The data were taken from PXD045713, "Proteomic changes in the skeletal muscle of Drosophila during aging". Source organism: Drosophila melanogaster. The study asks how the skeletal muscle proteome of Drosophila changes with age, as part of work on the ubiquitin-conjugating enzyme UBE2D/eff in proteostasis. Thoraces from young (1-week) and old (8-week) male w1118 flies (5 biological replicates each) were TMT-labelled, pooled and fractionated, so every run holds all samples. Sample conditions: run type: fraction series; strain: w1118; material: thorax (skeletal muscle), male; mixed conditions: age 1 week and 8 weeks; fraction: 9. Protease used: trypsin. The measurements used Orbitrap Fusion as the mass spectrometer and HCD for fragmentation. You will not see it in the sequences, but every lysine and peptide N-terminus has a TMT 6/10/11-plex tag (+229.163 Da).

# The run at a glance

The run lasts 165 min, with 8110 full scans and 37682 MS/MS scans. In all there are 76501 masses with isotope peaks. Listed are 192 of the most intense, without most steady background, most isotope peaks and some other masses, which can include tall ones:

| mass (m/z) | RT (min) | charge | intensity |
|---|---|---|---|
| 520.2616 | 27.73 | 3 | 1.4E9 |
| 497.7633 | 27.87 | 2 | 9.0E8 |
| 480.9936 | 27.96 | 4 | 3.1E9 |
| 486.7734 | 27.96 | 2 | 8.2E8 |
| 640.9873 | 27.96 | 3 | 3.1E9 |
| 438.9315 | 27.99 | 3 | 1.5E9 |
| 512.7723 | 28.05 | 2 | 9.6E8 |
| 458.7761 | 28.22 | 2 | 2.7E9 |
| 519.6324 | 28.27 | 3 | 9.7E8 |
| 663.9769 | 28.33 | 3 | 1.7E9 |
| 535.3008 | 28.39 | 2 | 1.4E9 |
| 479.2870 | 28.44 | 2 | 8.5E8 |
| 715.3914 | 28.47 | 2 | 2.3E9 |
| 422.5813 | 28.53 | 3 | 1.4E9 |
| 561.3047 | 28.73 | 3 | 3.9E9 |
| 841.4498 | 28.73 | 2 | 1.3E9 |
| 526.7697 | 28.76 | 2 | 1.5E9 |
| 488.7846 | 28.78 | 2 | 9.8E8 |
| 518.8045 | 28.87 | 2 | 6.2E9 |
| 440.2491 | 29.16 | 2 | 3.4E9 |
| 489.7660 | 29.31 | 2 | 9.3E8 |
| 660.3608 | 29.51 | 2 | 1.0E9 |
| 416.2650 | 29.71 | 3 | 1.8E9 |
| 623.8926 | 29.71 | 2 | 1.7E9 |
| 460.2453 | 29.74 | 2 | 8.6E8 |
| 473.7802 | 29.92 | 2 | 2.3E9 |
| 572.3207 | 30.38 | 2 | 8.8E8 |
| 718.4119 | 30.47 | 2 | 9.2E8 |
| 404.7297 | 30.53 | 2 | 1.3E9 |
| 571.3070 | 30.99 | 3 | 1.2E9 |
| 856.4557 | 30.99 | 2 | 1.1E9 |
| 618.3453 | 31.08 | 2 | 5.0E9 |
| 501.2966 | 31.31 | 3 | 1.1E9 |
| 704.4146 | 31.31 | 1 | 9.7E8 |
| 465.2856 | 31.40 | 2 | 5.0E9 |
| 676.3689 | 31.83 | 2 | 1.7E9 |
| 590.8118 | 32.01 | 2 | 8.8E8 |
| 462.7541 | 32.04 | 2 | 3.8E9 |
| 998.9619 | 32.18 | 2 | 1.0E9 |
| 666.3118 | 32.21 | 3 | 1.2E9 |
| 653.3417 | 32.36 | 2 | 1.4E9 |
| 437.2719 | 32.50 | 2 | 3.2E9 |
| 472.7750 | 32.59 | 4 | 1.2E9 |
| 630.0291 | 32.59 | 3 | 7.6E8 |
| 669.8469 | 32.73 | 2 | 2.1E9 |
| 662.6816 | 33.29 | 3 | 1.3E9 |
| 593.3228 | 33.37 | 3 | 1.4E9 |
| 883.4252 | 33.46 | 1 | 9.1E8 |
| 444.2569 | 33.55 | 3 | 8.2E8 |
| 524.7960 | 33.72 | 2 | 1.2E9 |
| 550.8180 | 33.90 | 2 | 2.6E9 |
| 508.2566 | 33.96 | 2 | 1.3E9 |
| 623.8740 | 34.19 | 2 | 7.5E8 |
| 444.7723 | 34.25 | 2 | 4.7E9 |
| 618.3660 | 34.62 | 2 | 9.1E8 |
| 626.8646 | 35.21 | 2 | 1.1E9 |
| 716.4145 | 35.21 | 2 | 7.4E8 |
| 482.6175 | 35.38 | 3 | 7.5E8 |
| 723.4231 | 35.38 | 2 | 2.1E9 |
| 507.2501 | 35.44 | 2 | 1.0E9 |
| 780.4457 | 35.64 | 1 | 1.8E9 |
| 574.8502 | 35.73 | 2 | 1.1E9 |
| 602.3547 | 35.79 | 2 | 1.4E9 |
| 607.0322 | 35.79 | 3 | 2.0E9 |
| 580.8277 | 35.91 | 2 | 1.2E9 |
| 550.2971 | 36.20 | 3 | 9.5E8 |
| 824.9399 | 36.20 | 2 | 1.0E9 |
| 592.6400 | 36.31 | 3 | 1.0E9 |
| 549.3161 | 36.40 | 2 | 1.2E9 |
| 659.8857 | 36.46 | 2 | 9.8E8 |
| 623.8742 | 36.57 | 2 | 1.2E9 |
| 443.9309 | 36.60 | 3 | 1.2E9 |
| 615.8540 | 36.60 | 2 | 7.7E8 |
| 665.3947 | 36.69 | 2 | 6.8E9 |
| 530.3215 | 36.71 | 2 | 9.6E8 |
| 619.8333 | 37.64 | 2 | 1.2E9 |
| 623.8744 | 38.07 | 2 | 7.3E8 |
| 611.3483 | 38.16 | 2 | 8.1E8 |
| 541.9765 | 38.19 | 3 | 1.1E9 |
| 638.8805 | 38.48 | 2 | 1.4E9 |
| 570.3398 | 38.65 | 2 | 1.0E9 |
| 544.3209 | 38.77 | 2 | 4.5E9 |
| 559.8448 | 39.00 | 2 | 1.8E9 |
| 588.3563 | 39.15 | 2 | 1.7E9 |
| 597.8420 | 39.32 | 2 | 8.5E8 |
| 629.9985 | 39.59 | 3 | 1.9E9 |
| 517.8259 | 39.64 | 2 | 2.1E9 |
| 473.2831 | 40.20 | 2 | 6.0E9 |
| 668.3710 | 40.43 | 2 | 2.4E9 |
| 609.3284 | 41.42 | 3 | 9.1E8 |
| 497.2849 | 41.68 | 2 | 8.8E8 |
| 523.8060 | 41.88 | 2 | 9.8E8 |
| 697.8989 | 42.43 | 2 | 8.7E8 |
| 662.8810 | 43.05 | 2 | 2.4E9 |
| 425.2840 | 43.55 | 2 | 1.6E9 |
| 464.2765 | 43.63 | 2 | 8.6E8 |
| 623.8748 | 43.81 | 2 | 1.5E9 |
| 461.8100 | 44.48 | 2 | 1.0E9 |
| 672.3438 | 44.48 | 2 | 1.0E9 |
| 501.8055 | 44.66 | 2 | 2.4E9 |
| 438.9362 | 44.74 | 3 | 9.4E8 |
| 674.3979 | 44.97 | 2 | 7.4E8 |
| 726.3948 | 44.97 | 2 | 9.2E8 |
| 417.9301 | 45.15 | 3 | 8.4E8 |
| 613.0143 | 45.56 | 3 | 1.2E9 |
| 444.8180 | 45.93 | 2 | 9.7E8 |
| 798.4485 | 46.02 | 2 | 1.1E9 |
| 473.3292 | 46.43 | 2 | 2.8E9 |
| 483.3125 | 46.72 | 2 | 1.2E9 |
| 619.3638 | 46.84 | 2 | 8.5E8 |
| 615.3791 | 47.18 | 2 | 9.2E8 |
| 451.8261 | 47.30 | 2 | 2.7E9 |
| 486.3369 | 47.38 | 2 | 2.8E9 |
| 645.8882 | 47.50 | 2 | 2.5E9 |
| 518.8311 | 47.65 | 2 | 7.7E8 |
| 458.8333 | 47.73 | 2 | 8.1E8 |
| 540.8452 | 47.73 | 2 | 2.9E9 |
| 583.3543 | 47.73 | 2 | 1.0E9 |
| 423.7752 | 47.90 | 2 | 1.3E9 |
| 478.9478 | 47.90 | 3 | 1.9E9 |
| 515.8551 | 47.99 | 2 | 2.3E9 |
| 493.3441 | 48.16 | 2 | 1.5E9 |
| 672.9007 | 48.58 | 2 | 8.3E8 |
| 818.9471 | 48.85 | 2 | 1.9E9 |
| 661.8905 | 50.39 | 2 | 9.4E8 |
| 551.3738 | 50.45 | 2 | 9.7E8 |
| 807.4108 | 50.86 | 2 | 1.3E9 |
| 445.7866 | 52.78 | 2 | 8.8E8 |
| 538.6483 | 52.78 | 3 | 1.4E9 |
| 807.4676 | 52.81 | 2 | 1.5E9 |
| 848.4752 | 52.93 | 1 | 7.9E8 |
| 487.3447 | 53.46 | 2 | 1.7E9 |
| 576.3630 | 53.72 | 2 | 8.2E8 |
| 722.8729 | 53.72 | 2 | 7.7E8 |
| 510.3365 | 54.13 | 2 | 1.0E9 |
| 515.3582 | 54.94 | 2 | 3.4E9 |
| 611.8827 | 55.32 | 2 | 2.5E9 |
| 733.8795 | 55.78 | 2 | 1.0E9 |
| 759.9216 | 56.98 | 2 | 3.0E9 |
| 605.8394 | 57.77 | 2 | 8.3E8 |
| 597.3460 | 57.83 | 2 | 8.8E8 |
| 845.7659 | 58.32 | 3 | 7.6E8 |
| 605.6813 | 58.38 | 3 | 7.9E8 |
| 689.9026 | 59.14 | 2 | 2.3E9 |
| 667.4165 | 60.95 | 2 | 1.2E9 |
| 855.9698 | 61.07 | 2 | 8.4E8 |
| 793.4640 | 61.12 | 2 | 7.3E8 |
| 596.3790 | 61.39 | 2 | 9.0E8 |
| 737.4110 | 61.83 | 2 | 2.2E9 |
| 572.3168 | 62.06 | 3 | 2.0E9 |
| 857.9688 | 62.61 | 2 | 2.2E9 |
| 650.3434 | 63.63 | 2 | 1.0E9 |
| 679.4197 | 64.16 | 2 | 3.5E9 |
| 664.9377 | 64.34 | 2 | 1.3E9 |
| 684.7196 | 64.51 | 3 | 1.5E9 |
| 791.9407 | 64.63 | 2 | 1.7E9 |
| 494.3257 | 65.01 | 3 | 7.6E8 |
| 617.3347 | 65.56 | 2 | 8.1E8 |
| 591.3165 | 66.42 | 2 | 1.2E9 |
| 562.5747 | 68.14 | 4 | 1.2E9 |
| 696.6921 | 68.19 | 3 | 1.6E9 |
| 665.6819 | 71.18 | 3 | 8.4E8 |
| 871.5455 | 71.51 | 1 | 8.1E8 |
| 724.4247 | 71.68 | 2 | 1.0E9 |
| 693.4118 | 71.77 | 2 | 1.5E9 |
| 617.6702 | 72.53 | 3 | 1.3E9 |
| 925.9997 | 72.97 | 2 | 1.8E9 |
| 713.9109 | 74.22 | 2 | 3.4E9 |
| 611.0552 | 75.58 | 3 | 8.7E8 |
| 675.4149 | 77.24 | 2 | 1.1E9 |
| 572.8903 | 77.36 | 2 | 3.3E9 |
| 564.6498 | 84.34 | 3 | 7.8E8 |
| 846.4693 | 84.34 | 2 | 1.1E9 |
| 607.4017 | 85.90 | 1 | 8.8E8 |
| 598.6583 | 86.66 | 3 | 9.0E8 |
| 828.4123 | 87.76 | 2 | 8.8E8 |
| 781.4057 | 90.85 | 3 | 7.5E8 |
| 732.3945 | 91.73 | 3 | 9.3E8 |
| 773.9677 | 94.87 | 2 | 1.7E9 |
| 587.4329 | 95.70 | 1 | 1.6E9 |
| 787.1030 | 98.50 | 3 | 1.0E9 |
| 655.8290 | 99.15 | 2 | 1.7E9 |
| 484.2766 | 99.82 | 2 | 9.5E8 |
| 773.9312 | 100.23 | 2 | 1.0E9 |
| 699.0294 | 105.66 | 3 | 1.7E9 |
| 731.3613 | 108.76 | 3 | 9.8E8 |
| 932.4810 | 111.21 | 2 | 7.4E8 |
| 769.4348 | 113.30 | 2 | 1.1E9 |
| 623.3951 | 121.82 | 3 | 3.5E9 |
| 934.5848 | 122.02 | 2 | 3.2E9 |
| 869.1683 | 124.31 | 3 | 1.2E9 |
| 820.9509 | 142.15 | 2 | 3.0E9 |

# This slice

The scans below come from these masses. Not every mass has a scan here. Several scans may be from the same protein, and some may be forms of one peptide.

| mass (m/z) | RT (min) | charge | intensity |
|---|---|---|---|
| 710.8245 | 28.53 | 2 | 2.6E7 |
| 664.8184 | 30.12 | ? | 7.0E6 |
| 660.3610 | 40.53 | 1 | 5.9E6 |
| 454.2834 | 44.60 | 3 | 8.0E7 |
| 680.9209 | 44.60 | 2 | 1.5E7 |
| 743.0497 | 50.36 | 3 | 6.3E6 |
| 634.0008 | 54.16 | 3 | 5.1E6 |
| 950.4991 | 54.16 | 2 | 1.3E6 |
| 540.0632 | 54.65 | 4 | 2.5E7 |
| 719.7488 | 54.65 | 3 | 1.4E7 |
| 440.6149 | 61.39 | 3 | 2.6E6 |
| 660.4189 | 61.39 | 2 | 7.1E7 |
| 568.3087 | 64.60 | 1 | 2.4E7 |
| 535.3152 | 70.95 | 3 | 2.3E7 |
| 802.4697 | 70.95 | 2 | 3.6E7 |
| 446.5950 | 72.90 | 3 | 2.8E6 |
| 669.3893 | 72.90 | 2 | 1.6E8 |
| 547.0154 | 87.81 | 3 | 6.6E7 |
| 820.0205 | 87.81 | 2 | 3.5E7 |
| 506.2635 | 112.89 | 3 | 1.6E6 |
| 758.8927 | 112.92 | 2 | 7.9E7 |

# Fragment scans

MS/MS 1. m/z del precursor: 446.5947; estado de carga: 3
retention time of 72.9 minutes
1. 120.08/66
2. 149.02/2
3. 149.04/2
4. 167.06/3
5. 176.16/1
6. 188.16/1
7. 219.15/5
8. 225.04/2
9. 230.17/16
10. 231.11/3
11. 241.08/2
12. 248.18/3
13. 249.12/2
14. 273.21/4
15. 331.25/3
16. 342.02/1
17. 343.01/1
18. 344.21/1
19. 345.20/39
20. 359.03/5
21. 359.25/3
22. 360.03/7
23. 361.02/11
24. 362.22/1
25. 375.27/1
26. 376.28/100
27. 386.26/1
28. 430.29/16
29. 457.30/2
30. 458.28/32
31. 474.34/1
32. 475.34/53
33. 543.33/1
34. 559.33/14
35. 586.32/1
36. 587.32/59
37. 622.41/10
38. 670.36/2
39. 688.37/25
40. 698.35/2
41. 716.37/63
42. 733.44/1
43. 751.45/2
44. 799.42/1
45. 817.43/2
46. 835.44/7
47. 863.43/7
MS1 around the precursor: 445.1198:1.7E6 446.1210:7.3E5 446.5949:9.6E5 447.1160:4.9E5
Proposed peptides:
  DIEEFVK (prob. 99%)
From: Persulfide dioxygenase ETHE1, mitochondrial (CG30022;CG30023, Q86PD3)
Assigned peaks:
y1 376.28
y2 475.34
y3 622.41
y4 751.45
b1 345.20
b2 458.28
b3 587.32
b4 716.37
b5 863.43
y1-NH3 359.25
y4-H2O 733.44
b4-H2O 698.35
a2 430.29
a3 559.33
a4 688.37
a5 835.44
imm(F) 120.08
whole tag 230.17

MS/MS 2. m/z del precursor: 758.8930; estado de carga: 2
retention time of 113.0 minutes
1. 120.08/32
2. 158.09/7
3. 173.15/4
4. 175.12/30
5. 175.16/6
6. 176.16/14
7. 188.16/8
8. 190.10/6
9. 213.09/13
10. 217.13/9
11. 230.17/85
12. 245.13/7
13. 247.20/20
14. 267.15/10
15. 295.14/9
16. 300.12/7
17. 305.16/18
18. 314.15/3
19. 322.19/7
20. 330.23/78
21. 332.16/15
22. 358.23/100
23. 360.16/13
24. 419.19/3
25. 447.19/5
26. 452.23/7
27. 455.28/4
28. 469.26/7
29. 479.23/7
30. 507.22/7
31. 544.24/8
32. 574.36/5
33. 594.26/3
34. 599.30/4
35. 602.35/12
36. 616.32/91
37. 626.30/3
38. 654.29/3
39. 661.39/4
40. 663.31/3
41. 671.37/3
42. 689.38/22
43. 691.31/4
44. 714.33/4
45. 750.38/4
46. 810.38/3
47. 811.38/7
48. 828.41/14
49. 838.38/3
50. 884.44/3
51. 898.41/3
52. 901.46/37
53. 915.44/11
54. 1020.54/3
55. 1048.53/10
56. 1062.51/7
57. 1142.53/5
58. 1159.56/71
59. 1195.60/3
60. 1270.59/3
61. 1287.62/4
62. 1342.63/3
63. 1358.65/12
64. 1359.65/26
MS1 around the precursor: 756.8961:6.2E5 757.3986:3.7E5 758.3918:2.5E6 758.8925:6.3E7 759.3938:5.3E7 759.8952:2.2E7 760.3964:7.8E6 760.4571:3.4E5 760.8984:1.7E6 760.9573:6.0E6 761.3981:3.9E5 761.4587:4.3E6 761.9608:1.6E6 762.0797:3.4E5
Proposed peptides:
  QPFSPDFFFR (prob. 99%)
From: Persulfide dioxygenase ETHE1, mitochondrial (CG30022;CG30023, Q86PD3)
Assigned peaks:
y1 175.12
y2 322.19
y3 469.26
y4 616.32
y6 828.41
y7 915.44
y8 1062.51
y9 1159.56
b1 358.23
b2 455.28
b3 602.35
b4 689.38
b6 901.46
b7 1048.53
b8 1195.60
y1-NH3 158.09
y2-NH3 305.16
y3-NH3 452.23
y4-NH3 599.30
y5-NH3 714.33
y6-NH3 811.38
y7-NH3 898.41
y9-NH3 1142.53
b4-H2O 671.37
b6-NH3 884.44
a1 330.23
a3 574.36
a4 661.39
a7 1020.54
precursor-NH3²⁺ 750.38
PD internal 213.09
PF-CO internal 217.13
PF internal 245.13
FF-CO internal 267.15
FF internal 295.14
SPD internal 300.12
PFS-H2O internal 314.15
PFS internal 332.16
PDF internal 360.16
FSPD internal 447.19
PDFF internal 507.22
PFSPD internal 544.24
PDFFF internal 654.29
PFSPDF internal 691.31
imm(F) 120.08
whole tag 230.17

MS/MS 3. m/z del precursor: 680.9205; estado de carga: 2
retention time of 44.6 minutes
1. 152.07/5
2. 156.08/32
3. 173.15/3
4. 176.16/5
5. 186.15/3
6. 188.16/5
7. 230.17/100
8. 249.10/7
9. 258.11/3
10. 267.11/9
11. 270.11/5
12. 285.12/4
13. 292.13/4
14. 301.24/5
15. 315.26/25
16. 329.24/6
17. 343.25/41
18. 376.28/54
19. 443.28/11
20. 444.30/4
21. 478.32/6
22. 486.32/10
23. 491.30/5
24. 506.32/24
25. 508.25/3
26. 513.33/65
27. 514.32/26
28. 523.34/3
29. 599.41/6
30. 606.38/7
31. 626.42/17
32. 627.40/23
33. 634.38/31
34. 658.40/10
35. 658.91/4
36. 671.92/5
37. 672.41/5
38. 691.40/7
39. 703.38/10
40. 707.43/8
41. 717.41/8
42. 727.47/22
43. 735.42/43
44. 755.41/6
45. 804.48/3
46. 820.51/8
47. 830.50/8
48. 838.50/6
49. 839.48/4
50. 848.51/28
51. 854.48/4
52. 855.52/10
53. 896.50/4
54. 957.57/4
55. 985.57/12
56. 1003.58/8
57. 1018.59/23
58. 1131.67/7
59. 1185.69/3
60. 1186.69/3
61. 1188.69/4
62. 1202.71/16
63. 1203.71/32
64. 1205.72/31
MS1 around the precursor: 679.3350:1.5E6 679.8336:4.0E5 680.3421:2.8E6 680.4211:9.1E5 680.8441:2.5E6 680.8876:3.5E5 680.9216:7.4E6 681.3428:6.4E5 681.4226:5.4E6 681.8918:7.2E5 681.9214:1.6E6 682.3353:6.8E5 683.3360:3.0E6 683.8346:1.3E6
Proposed peptides:
  LYQTIHK (prob. 99%)
From: CAP, isoform X (CAP, A0A0B4K7L3)
Assigned peaks:
y1 376.28
y2 513.33
y3 626.42
y4 727.47
y5 855.52
y6 1018.59
b1 343.25
b2 506.32
b3 634.38
b4 735.42
b5 848.51
b6 985.57
y5-NH3 838.50
b4-H2O 717.41
b5-H2O 830.50
a1 315.26
a2 478.32
a3 606.38
a4 707.43
a5 820.51
a6 957.57
precursor-H2O²⁺ 671.92
precursor-NH3²⁺ 672.41
YQ internal 292.13
whole tag 230.17

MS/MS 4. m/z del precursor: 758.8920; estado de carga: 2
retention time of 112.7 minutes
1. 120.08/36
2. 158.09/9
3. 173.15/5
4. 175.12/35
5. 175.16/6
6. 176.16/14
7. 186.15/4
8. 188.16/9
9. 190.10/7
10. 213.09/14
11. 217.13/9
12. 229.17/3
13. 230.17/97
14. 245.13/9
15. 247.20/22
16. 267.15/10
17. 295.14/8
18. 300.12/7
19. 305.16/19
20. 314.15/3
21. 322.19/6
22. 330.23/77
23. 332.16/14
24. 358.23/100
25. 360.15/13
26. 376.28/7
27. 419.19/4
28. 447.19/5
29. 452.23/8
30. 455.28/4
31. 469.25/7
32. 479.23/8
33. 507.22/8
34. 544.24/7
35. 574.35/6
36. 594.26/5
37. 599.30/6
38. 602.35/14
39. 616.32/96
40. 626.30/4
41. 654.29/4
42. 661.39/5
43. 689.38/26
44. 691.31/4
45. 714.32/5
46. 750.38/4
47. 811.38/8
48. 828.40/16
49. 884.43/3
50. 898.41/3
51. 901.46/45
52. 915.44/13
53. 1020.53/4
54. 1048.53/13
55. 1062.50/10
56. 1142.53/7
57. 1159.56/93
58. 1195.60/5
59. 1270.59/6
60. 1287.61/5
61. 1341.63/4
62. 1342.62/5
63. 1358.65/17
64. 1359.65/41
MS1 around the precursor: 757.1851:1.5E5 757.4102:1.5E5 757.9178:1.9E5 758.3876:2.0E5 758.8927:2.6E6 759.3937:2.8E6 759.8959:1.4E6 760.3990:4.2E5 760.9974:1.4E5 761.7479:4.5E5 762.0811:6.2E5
The same precursor as scan 2 and at about the same time. The peaks in common include scan 2's y1, y2, y3, y4, y6, y7, y8 and y9.
Proposed peptides:
  QPFSPDFFFR (prob. 99%)
From: Persulfide dioxygenase ETHE1, mitochondrial (CG30022;CG30023, Q86PD3)
Assigned peaks:
y1 175.12
y2 322.19
y3 469.25
y4 616.32
y6 828.40
y7 915.44
y8 1062.50
y9 1159.56
b1 358.23
b2 455.28
b3 602.35
b4 689.38
b6 901.46
b7 1048.53
b8 1195.60
y1-NH3 158.09
y2-NH3 305.16
y3-NH3 452.23
y4-NH3 599.30
y5-NH3 714.32
y6-NH3 811.38
y7-NH3 898.41
y9-NH3 1142.53
b6-NH3 884.43
a1 330.23
a3 574.35
a4 661.39
a7 1020.53
precursor-NH3²⁺ 750.38
PD internal 213.09
PF-CO internal 217.13
PF internal 245.13
FF-CO internal 267.15
FF internal 295.14
SPD internal 300.12
PFS-H2O internal 314.15
PFS internal 332.16
PDF internal 360.15
FSPD internal 447.19
PDFF internal 507.22
PFSPD internal 544.24
PDFFF internal 654.29
PFSPDF internal 691.31
imm(F) 120.08
whole tag 230.17

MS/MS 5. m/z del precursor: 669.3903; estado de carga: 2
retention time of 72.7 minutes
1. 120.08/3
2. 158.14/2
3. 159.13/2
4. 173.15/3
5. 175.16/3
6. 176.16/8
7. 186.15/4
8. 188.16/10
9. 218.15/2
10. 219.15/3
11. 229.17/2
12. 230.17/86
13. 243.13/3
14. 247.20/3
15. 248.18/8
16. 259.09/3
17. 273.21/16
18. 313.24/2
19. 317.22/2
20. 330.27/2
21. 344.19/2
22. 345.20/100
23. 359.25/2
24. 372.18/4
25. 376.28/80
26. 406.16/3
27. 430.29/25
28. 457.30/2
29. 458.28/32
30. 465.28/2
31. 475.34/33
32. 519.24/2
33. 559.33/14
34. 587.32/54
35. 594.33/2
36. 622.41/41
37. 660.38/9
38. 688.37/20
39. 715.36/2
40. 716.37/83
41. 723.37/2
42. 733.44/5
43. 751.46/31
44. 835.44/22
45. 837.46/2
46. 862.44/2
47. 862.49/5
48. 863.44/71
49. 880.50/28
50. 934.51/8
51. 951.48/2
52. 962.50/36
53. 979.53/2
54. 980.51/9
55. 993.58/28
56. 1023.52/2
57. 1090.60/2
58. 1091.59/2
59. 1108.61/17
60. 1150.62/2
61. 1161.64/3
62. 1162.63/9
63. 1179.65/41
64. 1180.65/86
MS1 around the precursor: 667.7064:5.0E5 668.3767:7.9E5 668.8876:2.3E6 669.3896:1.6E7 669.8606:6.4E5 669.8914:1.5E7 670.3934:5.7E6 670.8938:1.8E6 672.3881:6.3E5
The same neutral mass as scan 1, in a different charge state and at about the same time. The peaks in common include that scan's b2, b3, b4, b5, y1, y2, y3 and y4.
Proposed peptides:
  DIEEFVK (prob. 99%)
From: Persulfide dioxygenase ETHE1, mitochondrial (CG30022;CG30023, Q86PD3)
Assigned peaks:
y1 376.28
y2 475.34
y3 622.41
y4 751.46
y5 880.50
y6 993.58
b1 345.20
b2 458.28
b3 587.32
b4 716.37
b5 863.44
b6 962.50
y1-NH3 359.25
y4-H2O 733.44
y5-H2O 862.49
a2 430.29
a3 559.33
a4 688.37
a5 835.44
a6 934.51
precursor-H2O²⁺ 660.38
IE internal 243.13
EE internal 259.09
IEE internal 372.18
EEF internal 406.16
IEEF internal 519.24
imm(F) 120.08
whole tag 230.17

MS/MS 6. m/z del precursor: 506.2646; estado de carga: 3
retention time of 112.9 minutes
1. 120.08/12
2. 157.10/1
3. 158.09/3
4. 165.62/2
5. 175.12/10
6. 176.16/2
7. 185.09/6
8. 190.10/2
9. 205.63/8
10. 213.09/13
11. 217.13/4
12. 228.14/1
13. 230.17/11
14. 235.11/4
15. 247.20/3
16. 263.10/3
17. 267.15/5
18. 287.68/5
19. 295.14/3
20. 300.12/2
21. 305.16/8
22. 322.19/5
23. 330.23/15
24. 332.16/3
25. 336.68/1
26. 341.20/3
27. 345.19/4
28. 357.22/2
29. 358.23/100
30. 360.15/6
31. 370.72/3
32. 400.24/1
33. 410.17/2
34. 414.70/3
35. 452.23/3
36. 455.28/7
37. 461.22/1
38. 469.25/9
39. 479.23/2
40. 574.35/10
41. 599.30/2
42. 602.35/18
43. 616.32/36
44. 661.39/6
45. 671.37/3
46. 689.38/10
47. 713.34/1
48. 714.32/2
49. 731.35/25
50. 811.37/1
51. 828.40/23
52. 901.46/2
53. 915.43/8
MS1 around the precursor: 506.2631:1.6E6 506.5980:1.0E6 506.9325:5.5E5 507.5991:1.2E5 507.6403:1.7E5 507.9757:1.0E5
Same neutral mass as scan 2, at another charge and at about the same time. Shared peaks include scan 2's b4, b6, y1, y2, y3, y4, y6 and y7.
Proposed peptides:
  QPFSPDFFFR (prob. 99%)
From: Persulfide dioxygenase ETHE1, mitochondrial (CG30022;CG30023, Q86PD3)
Assigned peaks:
y1 175.12
y2 322.19
y3 469.25
y4 616.32
y5 731.35
y6 828.40
y6²⁺ 414.70
y7 915.43
b1 358.23
b2 455.28
b3 602.35
b4 689.38
b6 901.46
y1-NH3 158.09
y2-NH3 305.16
y3-NH3 452.23
y4-NH3 599.30
y5-H2O 713.34
y5-NH3 714.32
y6-NH3 811.37
b4-H2O 671.37
a1 330.23
a3 574.35
a4 661.39
SP-CO internal 157.10
SP internal 185.09
PD internal 213.09
FS internal 235.11
DF internal 263.10
FF-CO internal 267.15
FF internal 295.14
SPD internal 300.12
PFS internal 332.16
PDF internal 360.15
DFF internal 410.17
imm(F) 120.08
whole tag 230.17

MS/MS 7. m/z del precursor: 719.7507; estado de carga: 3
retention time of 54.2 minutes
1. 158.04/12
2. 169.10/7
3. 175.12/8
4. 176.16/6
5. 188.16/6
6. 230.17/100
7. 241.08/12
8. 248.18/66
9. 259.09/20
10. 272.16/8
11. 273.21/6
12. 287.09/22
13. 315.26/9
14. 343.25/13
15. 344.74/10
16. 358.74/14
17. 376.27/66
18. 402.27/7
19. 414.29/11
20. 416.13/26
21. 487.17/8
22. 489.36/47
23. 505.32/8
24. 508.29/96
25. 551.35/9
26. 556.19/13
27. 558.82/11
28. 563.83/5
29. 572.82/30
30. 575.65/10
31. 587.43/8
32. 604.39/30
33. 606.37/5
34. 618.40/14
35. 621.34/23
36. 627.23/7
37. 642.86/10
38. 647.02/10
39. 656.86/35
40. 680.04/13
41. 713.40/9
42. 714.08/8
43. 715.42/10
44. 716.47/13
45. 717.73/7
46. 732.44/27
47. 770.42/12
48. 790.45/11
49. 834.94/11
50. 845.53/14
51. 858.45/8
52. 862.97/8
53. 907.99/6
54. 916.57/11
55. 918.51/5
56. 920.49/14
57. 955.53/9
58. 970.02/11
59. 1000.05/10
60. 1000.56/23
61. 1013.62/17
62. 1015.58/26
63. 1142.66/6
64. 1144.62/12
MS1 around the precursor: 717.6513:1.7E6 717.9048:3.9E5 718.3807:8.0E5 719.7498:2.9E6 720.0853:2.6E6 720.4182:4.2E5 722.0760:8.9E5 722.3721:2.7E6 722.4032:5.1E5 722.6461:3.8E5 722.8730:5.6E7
Proposed peptides:
  KEPSDEPALQDIK (prob. 99%)
From: Hat-trick, isoform D (htk, Q9VWP5)
Assigned peaks:
y1 376.27
y2 489.36
y3 604.39
y4 732.44
y5 845.53
y6 916.57
y7 1013.62
y8 1142.66
b1 587.43
b2 716.47
b2²⁺ 358.74
b5 1015.58
b5²⁺ 508.29
b6 1144.62
b6²⁺ 572.82
b7²⁺ 621.34
b8²⁺ 656.86
b9²⁺ 713.40
b11²⁺ 834.94
y4-NH3 715.42
precursor-NH3³⁺ 714.08
PA internal 169.10
whole tag 230.17

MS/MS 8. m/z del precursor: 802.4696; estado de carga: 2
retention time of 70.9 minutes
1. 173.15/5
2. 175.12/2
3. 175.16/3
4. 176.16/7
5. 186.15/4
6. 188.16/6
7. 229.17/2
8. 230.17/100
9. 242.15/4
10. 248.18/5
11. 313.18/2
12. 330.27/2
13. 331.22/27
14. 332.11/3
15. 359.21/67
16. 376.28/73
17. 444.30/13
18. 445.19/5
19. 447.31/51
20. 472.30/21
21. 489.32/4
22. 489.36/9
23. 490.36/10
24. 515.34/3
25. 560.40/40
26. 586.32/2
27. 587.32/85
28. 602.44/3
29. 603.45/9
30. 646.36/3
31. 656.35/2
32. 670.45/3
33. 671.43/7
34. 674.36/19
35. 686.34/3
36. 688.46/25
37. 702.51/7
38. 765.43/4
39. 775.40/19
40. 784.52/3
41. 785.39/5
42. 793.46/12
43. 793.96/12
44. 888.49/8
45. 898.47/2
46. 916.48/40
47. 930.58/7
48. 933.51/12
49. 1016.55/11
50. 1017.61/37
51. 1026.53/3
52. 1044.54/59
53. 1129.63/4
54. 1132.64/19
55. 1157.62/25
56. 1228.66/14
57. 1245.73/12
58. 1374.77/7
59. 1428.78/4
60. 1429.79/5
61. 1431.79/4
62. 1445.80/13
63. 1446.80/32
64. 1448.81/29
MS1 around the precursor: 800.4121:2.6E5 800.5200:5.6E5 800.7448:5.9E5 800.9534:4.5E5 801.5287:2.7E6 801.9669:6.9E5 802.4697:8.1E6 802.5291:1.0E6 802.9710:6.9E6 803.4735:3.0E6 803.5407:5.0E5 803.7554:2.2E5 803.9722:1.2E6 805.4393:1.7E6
Proposed peptides:
  EIDSELQLAK (prob. 99%)
From: CAP, isoform X (CAP, A0A0B4K7L3)
Assigned peaks:
y1 376.28
y2 447.31
y3 560.40
y4 688.46
y6 930.58
y7 1017.61
y8 1132.64
y9 1245.73
b1 359.21
b2 472.30
b3 587.32
b4 674.36
b6 916.48
b7 1044.54
b8 1157.62
b9 1228.66
y4-H2O 670.45
y4-NH3 671.43
b4-H2O 656.35
b5-H2O 785.39
b6-H2O 898.47
b7-H2O 1026.53
a1 331.22
a2 444.30
a4 646.36
a6 888.49
a7 1016.55
a8 1129.63
precursor-H2O²⁺ 793.46
precursor-NH3²⁺ 793.96
LQ internal 242.15
DSE internal 332.11
IDSE internal 445.19
whole tag 230.17

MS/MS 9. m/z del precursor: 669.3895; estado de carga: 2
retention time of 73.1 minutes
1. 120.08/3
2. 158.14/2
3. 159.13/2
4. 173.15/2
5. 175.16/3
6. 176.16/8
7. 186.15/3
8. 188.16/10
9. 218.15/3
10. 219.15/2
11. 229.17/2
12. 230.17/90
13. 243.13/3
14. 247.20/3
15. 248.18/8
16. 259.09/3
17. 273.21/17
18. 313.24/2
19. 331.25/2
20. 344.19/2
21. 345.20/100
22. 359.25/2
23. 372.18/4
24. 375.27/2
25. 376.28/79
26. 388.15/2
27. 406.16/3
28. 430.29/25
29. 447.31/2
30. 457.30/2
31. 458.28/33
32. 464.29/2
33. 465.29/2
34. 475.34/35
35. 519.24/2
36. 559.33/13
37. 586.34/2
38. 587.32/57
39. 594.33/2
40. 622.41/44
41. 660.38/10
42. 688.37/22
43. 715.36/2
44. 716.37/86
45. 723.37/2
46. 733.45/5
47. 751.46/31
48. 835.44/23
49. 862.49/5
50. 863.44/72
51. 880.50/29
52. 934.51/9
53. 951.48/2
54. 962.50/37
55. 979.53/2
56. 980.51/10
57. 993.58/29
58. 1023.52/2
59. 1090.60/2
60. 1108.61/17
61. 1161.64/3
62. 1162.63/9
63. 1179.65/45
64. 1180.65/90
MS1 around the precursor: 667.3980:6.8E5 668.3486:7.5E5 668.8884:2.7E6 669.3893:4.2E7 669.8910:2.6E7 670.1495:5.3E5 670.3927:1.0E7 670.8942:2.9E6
The same precursor as scan 5 and at about the same time. Shared peaks include scan 5's b5, b6, y1, y2, y3, y4, y5 and y6.
Proposed peptides:
  DIEEFVK (prob. 99%)
From: Persulfide dioxygenase ETHE1, mitochondrial (CG30022;CG30023, Q86PD3)
Assigned peaks:
y1 376.28
y2 475.34
y3 622.41
y4 751.46
y5 880.50
y6 993.58
b1 345.20
b2 458.28
b3 587.32
b4 716.37
b5 863.44
b6 962.50
y1-NH3 359.25
y4-H2O 733.45
y5-H2O 862.49
a2 430.29
a3 559.33
a4 688.37
a5 835.44
a6 934.51
precursor-H2O²⁺ 660.38
IE internal 243.13
EE internal 259.09
IEE internal 372.18
EEF-H2O internal 388.15
EEF internal 406.16
IEEF internal 519.24
imm(F) 120.08
whole tag 230.17

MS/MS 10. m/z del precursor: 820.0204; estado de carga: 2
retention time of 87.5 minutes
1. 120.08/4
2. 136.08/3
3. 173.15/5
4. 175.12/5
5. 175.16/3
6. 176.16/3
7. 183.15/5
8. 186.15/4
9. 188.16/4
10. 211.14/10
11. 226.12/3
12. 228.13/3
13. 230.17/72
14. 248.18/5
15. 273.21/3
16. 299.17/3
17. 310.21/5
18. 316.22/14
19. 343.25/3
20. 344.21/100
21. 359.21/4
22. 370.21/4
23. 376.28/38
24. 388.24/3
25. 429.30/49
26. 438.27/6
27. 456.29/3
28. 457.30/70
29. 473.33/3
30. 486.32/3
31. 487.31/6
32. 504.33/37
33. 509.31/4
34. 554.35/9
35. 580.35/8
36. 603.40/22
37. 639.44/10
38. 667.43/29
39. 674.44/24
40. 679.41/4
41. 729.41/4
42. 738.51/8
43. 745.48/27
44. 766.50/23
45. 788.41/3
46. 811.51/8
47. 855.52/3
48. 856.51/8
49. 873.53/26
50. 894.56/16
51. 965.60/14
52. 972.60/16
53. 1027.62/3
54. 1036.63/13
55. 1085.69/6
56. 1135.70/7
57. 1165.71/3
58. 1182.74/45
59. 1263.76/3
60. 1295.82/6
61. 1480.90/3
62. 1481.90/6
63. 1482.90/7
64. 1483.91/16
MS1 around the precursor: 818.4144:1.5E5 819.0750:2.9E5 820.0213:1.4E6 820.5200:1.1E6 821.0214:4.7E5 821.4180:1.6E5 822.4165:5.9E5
Proposed peptides:
  NLPLVQAAVQK (prob. 99%)
From: Odorant-binding protein 44a, isoform A (Obp44a, Q7K084)
Assigned peaks:
y1 376.28
y2 504.33
y3 603.40
y4 674.44
y5 745.48
y6 873.53
y7 972.60
y8 1085.69
y9 1182.74
y10 1295.82
b1 344.21
b2 457.30
b3 554.35
b4 667.43
b5 766.50
b6 894.56
b7 965.60
b8 1036.63
b9 1135.70
b10 1263.76
y2-H2O 486.32
y2-NH3 487.31
y6-NH3 856.51
y9-NH3 1165.71
a1 316.22
a2 429.30
a4 639.44
a5 738.51
precursor-NH3²⁺ 811.51
LP-CO internal 183.15
LP internal 211.14
VQ internal 228.13
VQA internal 299.17
PLV internal 310.21
VQAA internal 370.21
PLVQ internal 438.27
PLVQA internal 509.31
PLVQAA internal 580.35
whole tag 230.17

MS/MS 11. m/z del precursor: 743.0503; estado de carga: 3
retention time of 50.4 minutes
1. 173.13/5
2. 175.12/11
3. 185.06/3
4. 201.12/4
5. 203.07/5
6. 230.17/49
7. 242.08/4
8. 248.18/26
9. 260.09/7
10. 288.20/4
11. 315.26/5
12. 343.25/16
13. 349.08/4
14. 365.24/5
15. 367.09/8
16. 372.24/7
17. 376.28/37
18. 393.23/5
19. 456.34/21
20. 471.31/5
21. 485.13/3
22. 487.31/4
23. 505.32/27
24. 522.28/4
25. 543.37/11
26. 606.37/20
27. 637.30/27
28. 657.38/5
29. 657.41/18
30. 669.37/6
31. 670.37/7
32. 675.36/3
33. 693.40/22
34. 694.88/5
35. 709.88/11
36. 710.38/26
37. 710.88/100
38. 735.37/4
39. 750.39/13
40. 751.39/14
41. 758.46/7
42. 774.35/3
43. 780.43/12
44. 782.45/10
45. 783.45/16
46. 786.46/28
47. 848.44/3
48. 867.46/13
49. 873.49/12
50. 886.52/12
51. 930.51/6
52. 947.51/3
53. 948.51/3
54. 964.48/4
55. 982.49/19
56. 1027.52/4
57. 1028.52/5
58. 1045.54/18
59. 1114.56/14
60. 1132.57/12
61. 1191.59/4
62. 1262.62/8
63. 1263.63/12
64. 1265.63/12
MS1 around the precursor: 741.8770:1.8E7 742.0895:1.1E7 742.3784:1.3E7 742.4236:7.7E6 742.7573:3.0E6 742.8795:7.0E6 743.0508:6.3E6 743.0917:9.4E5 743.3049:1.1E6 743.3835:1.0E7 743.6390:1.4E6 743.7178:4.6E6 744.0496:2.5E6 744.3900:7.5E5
Proposed peptides:
  LISNESGDSIDSSSTEK (prob. 99%)
From: Chaski, isoform A (chk, Q8T043)
Assigned peaks:
y1 376.28
y2 505.32
y3 606.37
y4 693.40
y5 780.43
y6 867.46
y7 982.49
b1 343.25
b2 456.34
b3 543.37
b4 657.41
b5 786.46
b6 873.49
b7 930.51
b8 1045.54
b9 1132.57
y2-H2O 487.31
y7-H2O 964.48
b8-H2O 1027.52
b9-H2O 1114.56
a1 315.26
a5 758.46
IS-CO internal 173.13
DS-H2O internal 185.06
IS internal 201.12
DS internal 203.07
SGD-H2O internal 242.08
SGD internal 260.09
whole tag 230.17

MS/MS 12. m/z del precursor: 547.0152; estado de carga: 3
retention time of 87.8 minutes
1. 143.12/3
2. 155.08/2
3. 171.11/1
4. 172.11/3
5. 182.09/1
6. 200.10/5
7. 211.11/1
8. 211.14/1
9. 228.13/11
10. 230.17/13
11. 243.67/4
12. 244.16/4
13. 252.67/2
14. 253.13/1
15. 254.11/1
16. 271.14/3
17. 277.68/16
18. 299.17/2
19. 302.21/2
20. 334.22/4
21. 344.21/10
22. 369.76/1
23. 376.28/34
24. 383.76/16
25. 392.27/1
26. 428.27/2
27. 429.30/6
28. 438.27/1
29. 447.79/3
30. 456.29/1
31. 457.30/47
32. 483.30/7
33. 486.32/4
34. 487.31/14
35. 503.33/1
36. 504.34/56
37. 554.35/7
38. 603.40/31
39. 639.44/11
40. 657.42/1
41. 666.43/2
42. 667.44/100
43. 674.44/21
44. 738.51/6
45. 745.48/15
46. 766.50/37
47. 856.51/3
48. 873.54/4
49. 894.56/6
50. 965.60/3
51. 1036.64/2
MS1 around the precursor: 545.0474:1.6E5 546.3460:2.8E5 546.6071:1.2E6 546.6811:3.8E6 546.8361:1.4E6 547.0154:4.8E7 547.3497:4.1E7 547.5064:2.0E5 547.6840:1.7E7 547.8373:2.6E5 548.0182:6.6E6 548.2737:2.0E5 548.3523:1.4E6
Same neutral mass as scan 10, in a different charge state and at about the same time. The peaks in common include scan 10's b7, b8, y1, y2, y3, y4, y5 and y6.
Proposed peptides:
  NLPLVQAAVQK (prob. 99%)
From: Odorant-binding protein 44a, isoform A (Obp44a, Q7K084)
Assigned peaks:
y1 376.28
y2 504.34
y2²⁺ 252.67
y3 603.40
y3²⁺ 302.21
y4 674.44
y5 745.48
y6 873.54
b1 344.21
b2 457.30
b3 554.35
b4 667.44
b5 766.50
b6 894.56
b7 965.60
b8 1036.64
y2-H2O 486.32
y2-NH3 487.31
y2-NH3²⁺ 244.16
y4-NH3 657.42
y6-NH3 856.51
a2 429.30
a4 639.44
a5 738.51
AV-CO internal 143.12
AV internal 171.11
QA-CO internal 172.11
QA internal 200.10
LP internal 211.14
VQ internal 228.13
QAA internal 271.14
VQA internal 299.17
PLVQ internal 438.27
whole tag 230.17

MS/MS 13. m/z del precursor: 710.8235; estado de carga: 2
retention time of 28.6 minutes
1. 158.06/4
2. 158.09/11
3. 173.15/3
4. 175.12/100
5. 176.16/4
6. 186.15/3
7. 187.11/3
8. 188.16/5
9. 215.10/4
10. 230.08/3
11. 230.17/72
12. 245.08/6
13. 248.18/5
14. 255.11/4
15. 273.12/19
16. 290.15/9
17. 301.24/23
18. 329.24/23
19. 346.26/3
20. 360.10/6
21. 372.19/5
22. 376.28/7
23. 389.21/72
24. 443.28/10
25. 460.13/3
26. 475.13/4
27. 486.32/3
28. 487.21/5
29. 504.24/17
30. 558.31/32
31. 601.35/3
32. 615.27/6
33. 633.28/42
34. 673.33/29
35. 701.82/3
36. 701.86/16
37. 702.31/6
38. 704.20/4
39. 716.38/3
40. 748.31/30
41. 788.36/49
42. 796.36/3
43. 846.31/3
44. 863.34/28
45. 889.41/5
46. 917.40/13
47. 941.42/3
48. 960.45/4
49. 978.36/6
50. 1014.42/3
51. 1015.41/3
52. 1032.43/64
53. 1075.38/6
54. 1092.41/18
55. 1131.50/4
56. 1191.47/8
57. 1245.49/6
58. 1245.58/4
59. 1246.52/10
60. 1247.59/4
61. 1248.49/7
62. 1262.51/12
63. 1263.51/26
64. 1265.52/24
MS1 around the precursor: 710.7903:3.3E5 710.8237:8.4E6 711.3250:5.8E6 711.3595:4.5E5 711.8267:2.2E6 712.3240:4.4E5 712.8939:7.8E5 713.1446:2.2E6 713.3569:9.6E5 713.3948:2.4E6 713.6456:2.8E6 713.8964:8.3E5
Proposed peptides:
  VNDDDEDVDR (prob. 99%)
From: Rad, Gem/Kir family member 3, isoform E (Rgk3, A0A076NAB7)
Assigned peaks:
y1 175.12
y2 290.15
y3 389.21
y4 504.24
y5 633.28
y6 748.31
y7 863.34
y8 978.36
y9 1092.41
b1 329.24
b2 443.28
b3 558.31
b4 673.33
b5 788.36
b6 917.40
b7 1032.43
b8 1131.50
b9 1246.52
y1-NH3 158.09
y2-NH3 273.12
y3-NH3 372.19
y4-NH3 487.21
y5-H2O 615.27
y7-NH3 846.31
y9-NH3 1075.38
b7-H2O 1014.42
b7-NH3 1015.41
a1 301.24
a6 889.41
precursor-H2O²⁺ 701.82
precursor-NH3²⁺ 702.31
DV-CO internal 187.11
DV internal 215.10
ND internal 230.08
DE internal 245.08
DDE internal 360.10
NDDD internal 460.13
DDDE internal 475.13
whole tag 230.17

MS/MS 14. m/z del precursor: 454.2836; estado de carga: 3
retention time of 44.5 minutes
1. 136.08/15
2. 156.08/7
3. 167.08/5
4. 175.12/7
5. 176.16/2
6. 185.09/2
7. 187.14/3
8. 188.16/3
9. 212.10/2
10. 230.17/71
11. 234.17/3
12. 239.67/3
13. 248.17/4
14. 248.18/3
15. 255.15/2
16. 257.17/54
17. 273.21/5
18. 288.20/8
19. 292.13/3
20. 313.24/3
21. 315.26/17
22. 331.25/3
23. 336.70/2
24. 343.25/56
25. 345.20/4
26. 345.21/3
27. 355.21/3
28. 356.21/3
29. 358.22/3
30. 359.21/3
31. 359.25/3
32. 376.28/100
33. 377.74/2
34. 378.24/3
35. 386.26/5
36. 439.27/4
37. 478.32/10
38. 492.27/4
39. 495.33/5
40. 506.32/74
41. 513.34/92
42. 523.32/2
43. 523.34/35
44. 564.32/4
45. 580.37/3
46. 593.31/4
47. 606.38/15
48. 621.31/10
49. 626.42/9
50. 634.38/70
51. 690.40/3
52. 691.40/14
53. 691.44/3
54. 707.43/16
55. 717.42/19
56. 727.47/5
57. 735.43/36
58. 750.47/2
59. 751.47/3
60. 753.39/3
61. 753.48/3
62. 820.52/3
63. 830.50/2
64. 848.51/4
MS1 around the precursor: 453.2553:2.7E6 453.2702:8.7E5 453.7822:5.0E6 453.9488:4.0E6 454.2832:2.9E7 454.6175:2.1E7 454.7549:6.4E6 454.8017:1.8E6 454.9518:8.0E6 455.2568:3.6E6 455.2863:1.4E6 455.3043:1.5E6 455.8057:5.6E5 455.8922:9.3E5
The same neutral mass as scan 3, at another charge and at about the same time. The peaks in common include that scan's b2, b3, b4, b5, y1, y2, y3 and y4.
Proposed peptides:
  LYQTIHK (prob. 99%)
From: CAP, isoform X (CAP, A0A0B4K7L3)
Assigned peaks:
y1 376.28
y2 513.34
y2²⁺ 257.17
y3 626.42
y4 727.47
b1 343.25
b2 506.32
b3 634.38
b4 735.43
b5 848.51
y1-NH3 359.25
y2-H2O 495.33
b4-H2O 717.42
b5-H2O 830.50
a1 315.26
a2 478.32
a3 606.38
a4 707.43
a5 820.52
YQ internal 292.13
imm(Y) 136.08
whole tag 230.17

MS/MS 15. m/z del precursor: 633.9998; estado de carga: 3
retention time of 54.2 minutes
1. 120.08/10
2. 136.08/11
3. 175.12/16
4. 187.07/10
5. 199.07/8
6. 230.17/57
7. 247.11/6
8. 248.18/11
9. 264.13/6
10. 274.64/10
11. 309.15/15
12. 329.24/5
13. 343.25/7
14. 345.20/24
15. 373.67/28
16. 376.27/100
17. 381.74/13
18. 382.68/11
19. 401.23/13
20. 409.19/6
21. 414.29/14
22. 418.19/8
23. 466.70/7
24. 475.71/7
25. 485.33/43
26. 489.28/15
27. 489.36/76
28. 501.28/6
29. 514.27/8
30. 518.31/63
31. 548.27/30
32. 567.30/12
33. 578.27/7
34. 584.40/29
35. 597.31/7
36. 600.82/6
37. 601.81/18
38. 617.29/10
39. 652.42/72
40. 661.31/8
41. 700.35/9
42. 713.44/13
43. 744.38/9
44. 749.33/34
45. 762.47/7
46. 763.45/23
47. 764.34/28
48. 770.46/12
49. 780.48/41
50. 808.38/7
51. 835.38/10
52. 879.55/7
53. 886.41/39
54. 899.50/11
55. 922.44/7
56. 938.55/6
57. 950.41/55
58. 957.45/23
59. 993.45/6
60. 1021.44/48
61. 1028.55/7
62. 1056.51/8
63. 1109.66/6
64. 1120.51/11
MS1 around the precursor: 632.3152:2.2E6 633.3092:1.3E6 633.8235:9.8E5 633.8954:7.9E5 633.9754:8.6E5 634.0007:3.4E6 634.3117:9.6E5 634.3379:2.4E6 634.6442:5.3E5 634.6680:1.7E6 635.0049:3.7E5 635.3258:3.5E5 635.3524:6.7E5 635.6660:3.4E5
Proposed peptides:
  GNM[Oxidation]SEADAVQYIK (prob. 99%)
From: NADPH--cytochrome P450 reductase (Cpr, Q27597)
Assigned peaks:
y1 376.27
y2 489.36
y3 652.42
y4 780.48
y5 879.55
b2 401.23
b3 548.27
b5 764.34
b6 835.38
b7 950.41
b8 1021.44
b9 1120.51
y4-H2O 762.47
y4-NH3 763.45
b4-H2O 617.29
b5-CH4SO 700.35
b7-CH4SO 886.41
b8-CH4SO 957.45
b9-CH4SO 1056.51
a8 993.45
AD internal 187.07
imm(Y) 136.08
whole tag 230.17
Likely co-fragmented peptide: IAAVEGEEFM[Oxidation]QQM[Oxidation]R, 3+, precursor 633.97. Ions: y1 175.12, b2 414.29, b3 485.33, y4 578.27, b4 584.40, b5 713.44, b6 770.46, b7 899.50, b8 1028.55

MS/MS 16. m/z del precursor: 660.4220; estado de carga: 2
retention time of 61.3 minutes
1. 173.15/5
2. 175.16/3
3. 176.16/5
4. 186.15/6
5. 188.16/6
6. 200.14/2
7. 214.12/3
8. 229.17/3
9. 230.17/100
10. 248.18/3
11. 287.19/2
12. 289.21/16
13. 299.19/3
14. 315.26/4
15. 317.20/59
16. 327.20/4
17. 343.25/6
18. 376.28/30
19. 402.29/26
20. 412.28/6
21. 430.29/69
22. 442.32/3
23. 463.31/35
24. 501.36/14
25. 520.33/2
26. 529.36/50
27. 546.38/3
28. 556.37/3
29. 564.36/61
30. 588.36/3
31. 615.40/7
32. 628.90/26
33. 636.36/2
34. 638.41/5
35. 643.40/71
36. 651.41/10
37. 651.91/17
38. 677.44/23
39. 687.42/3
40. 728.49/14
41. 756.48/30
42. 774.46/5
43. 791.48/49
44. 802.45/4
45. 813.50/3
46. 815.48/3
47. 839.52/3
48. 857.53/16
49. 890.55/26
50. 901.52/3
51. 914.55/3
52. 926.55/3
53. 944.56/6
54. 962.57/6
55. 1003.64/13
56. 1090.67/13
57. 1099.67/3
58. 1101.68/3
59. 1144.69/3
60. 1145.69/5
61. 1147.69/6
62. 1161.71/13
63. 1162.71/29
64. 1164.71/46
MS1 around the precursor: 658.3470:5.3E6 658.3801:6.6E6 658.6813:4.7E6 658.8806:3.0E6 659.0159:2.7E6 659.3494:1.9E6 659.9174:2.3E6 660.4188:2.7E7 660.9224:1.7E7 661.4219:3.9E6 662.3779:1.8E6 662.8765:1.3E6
Proposed peptides:
  SLVNITSK (prob. 99%)
From: FI07910p (CG2022-RA, B5RJP1)
Assigned peaks:
y1 376.28
y2 463.31
y3 564.36
y4 677.44
y5 791.48
y6 890.55
y7 1003.64
b1 317.20
b2 430.29
b3 529.36
b4 643.40
b5 756.48
b6 857.53
b7 944.56
y5-NH3 774.46
b2-H2O 412.28
b6-H2O 839.52
b7-H2O 926.55
a1 289.21
a2 402.29
a3 501.36
a4 615.40
a5 728.49
precursor-H2O²⁺ 651.41
precursor-NH3²⁺ 651.91
VN internal 214.12
LVN internal 327.20
whole tag 230.17

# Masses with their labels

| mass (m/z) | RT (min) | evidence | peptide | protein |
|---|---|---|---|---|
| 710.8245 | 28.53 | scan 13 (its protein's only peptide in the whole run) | VNDDDEDVDR | Rgk3 (rests on one peptide) |
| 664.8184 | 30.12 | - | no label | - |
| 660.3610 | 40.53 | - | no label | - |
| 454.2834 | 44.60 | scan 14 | LYQTIHK | CAP |
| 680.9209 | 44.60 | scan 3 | LYQTIHK | CAP |
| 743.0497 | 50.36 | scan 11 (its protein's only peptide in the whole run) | LISNESGDSIDSSSTEK | chk (rests on one peptide) |
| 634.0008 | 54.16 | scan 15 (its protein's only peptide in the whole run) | GNM[Oxidation]SEADAVQYIK | Cpr (rests on one peptide) |
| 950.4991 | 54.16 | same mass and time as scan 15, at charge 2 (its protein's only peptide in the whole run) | GNM[Oxidation]SEADAVQYIK | Cpr (rests on one peptide) |
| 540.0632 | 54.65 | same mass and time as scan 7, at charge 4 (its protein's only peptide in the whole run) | KEPSDEPALQDIK | htk (rests on one peptide) |
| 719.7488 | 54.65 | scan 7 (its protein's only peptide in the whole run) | KEPSDEPALQDIK | htk (rests on one peptide) |
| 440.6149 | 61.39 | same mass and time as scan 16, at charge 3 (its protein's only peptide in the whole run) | SLVNITSK | FI07910p (B5RJP1) (rests on one peptide) |
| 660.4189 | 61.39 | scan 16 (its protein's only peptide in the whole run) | SLVNITSK | FI07910p (B5RJP1) (rests on one peptide) |
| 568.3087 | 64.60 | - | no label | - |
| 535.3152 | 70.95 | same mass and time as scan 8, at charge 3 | EIDSELQLAK | CAP |
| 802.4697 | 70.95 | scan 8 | EIDSELQLAK | CAP |
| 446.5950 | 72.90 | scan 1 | DIEEFVK | Persulfide dioxygenase ETHE1, mitochondrial (Q86PD3) |
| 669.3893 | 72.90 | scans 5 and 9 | DIEEFVK | Persulfide dioxygenase ETHE1, mitochondrial (Q86PD3) |
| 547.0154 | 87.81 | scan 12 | NLPLVQAAVQK | Obp44a |
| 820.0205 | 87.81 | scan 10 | NLPLVQAAVQK | Obp44a |
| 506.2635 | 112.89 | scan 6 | QPFSPDFFFR | Persulfide dioxygenase ETHE1, mitochondrial (Q86PD3) |
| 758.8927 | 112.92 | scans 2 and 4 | QPFSPDFFFR | Persulfide dioxygenase ETHE1, mitochondrial (Q86PD3) |

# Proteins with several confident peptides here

- Scans 1, 2, 4, 5, 6 and 9: 2 peptides of Persulfide dioxygenase ETHE1, mitochondrial (CG30022;CG30023, Q86PD3). These scans cover residues 42-51 and 242-248 of its 279 residues.
- Scans 3, 8 and 14: 2 peptides of CAP, isoform X (CAP, A0A0B4K7L3). These scans cover residues 1874-1883 and 1950-1956 of its 2505 residues.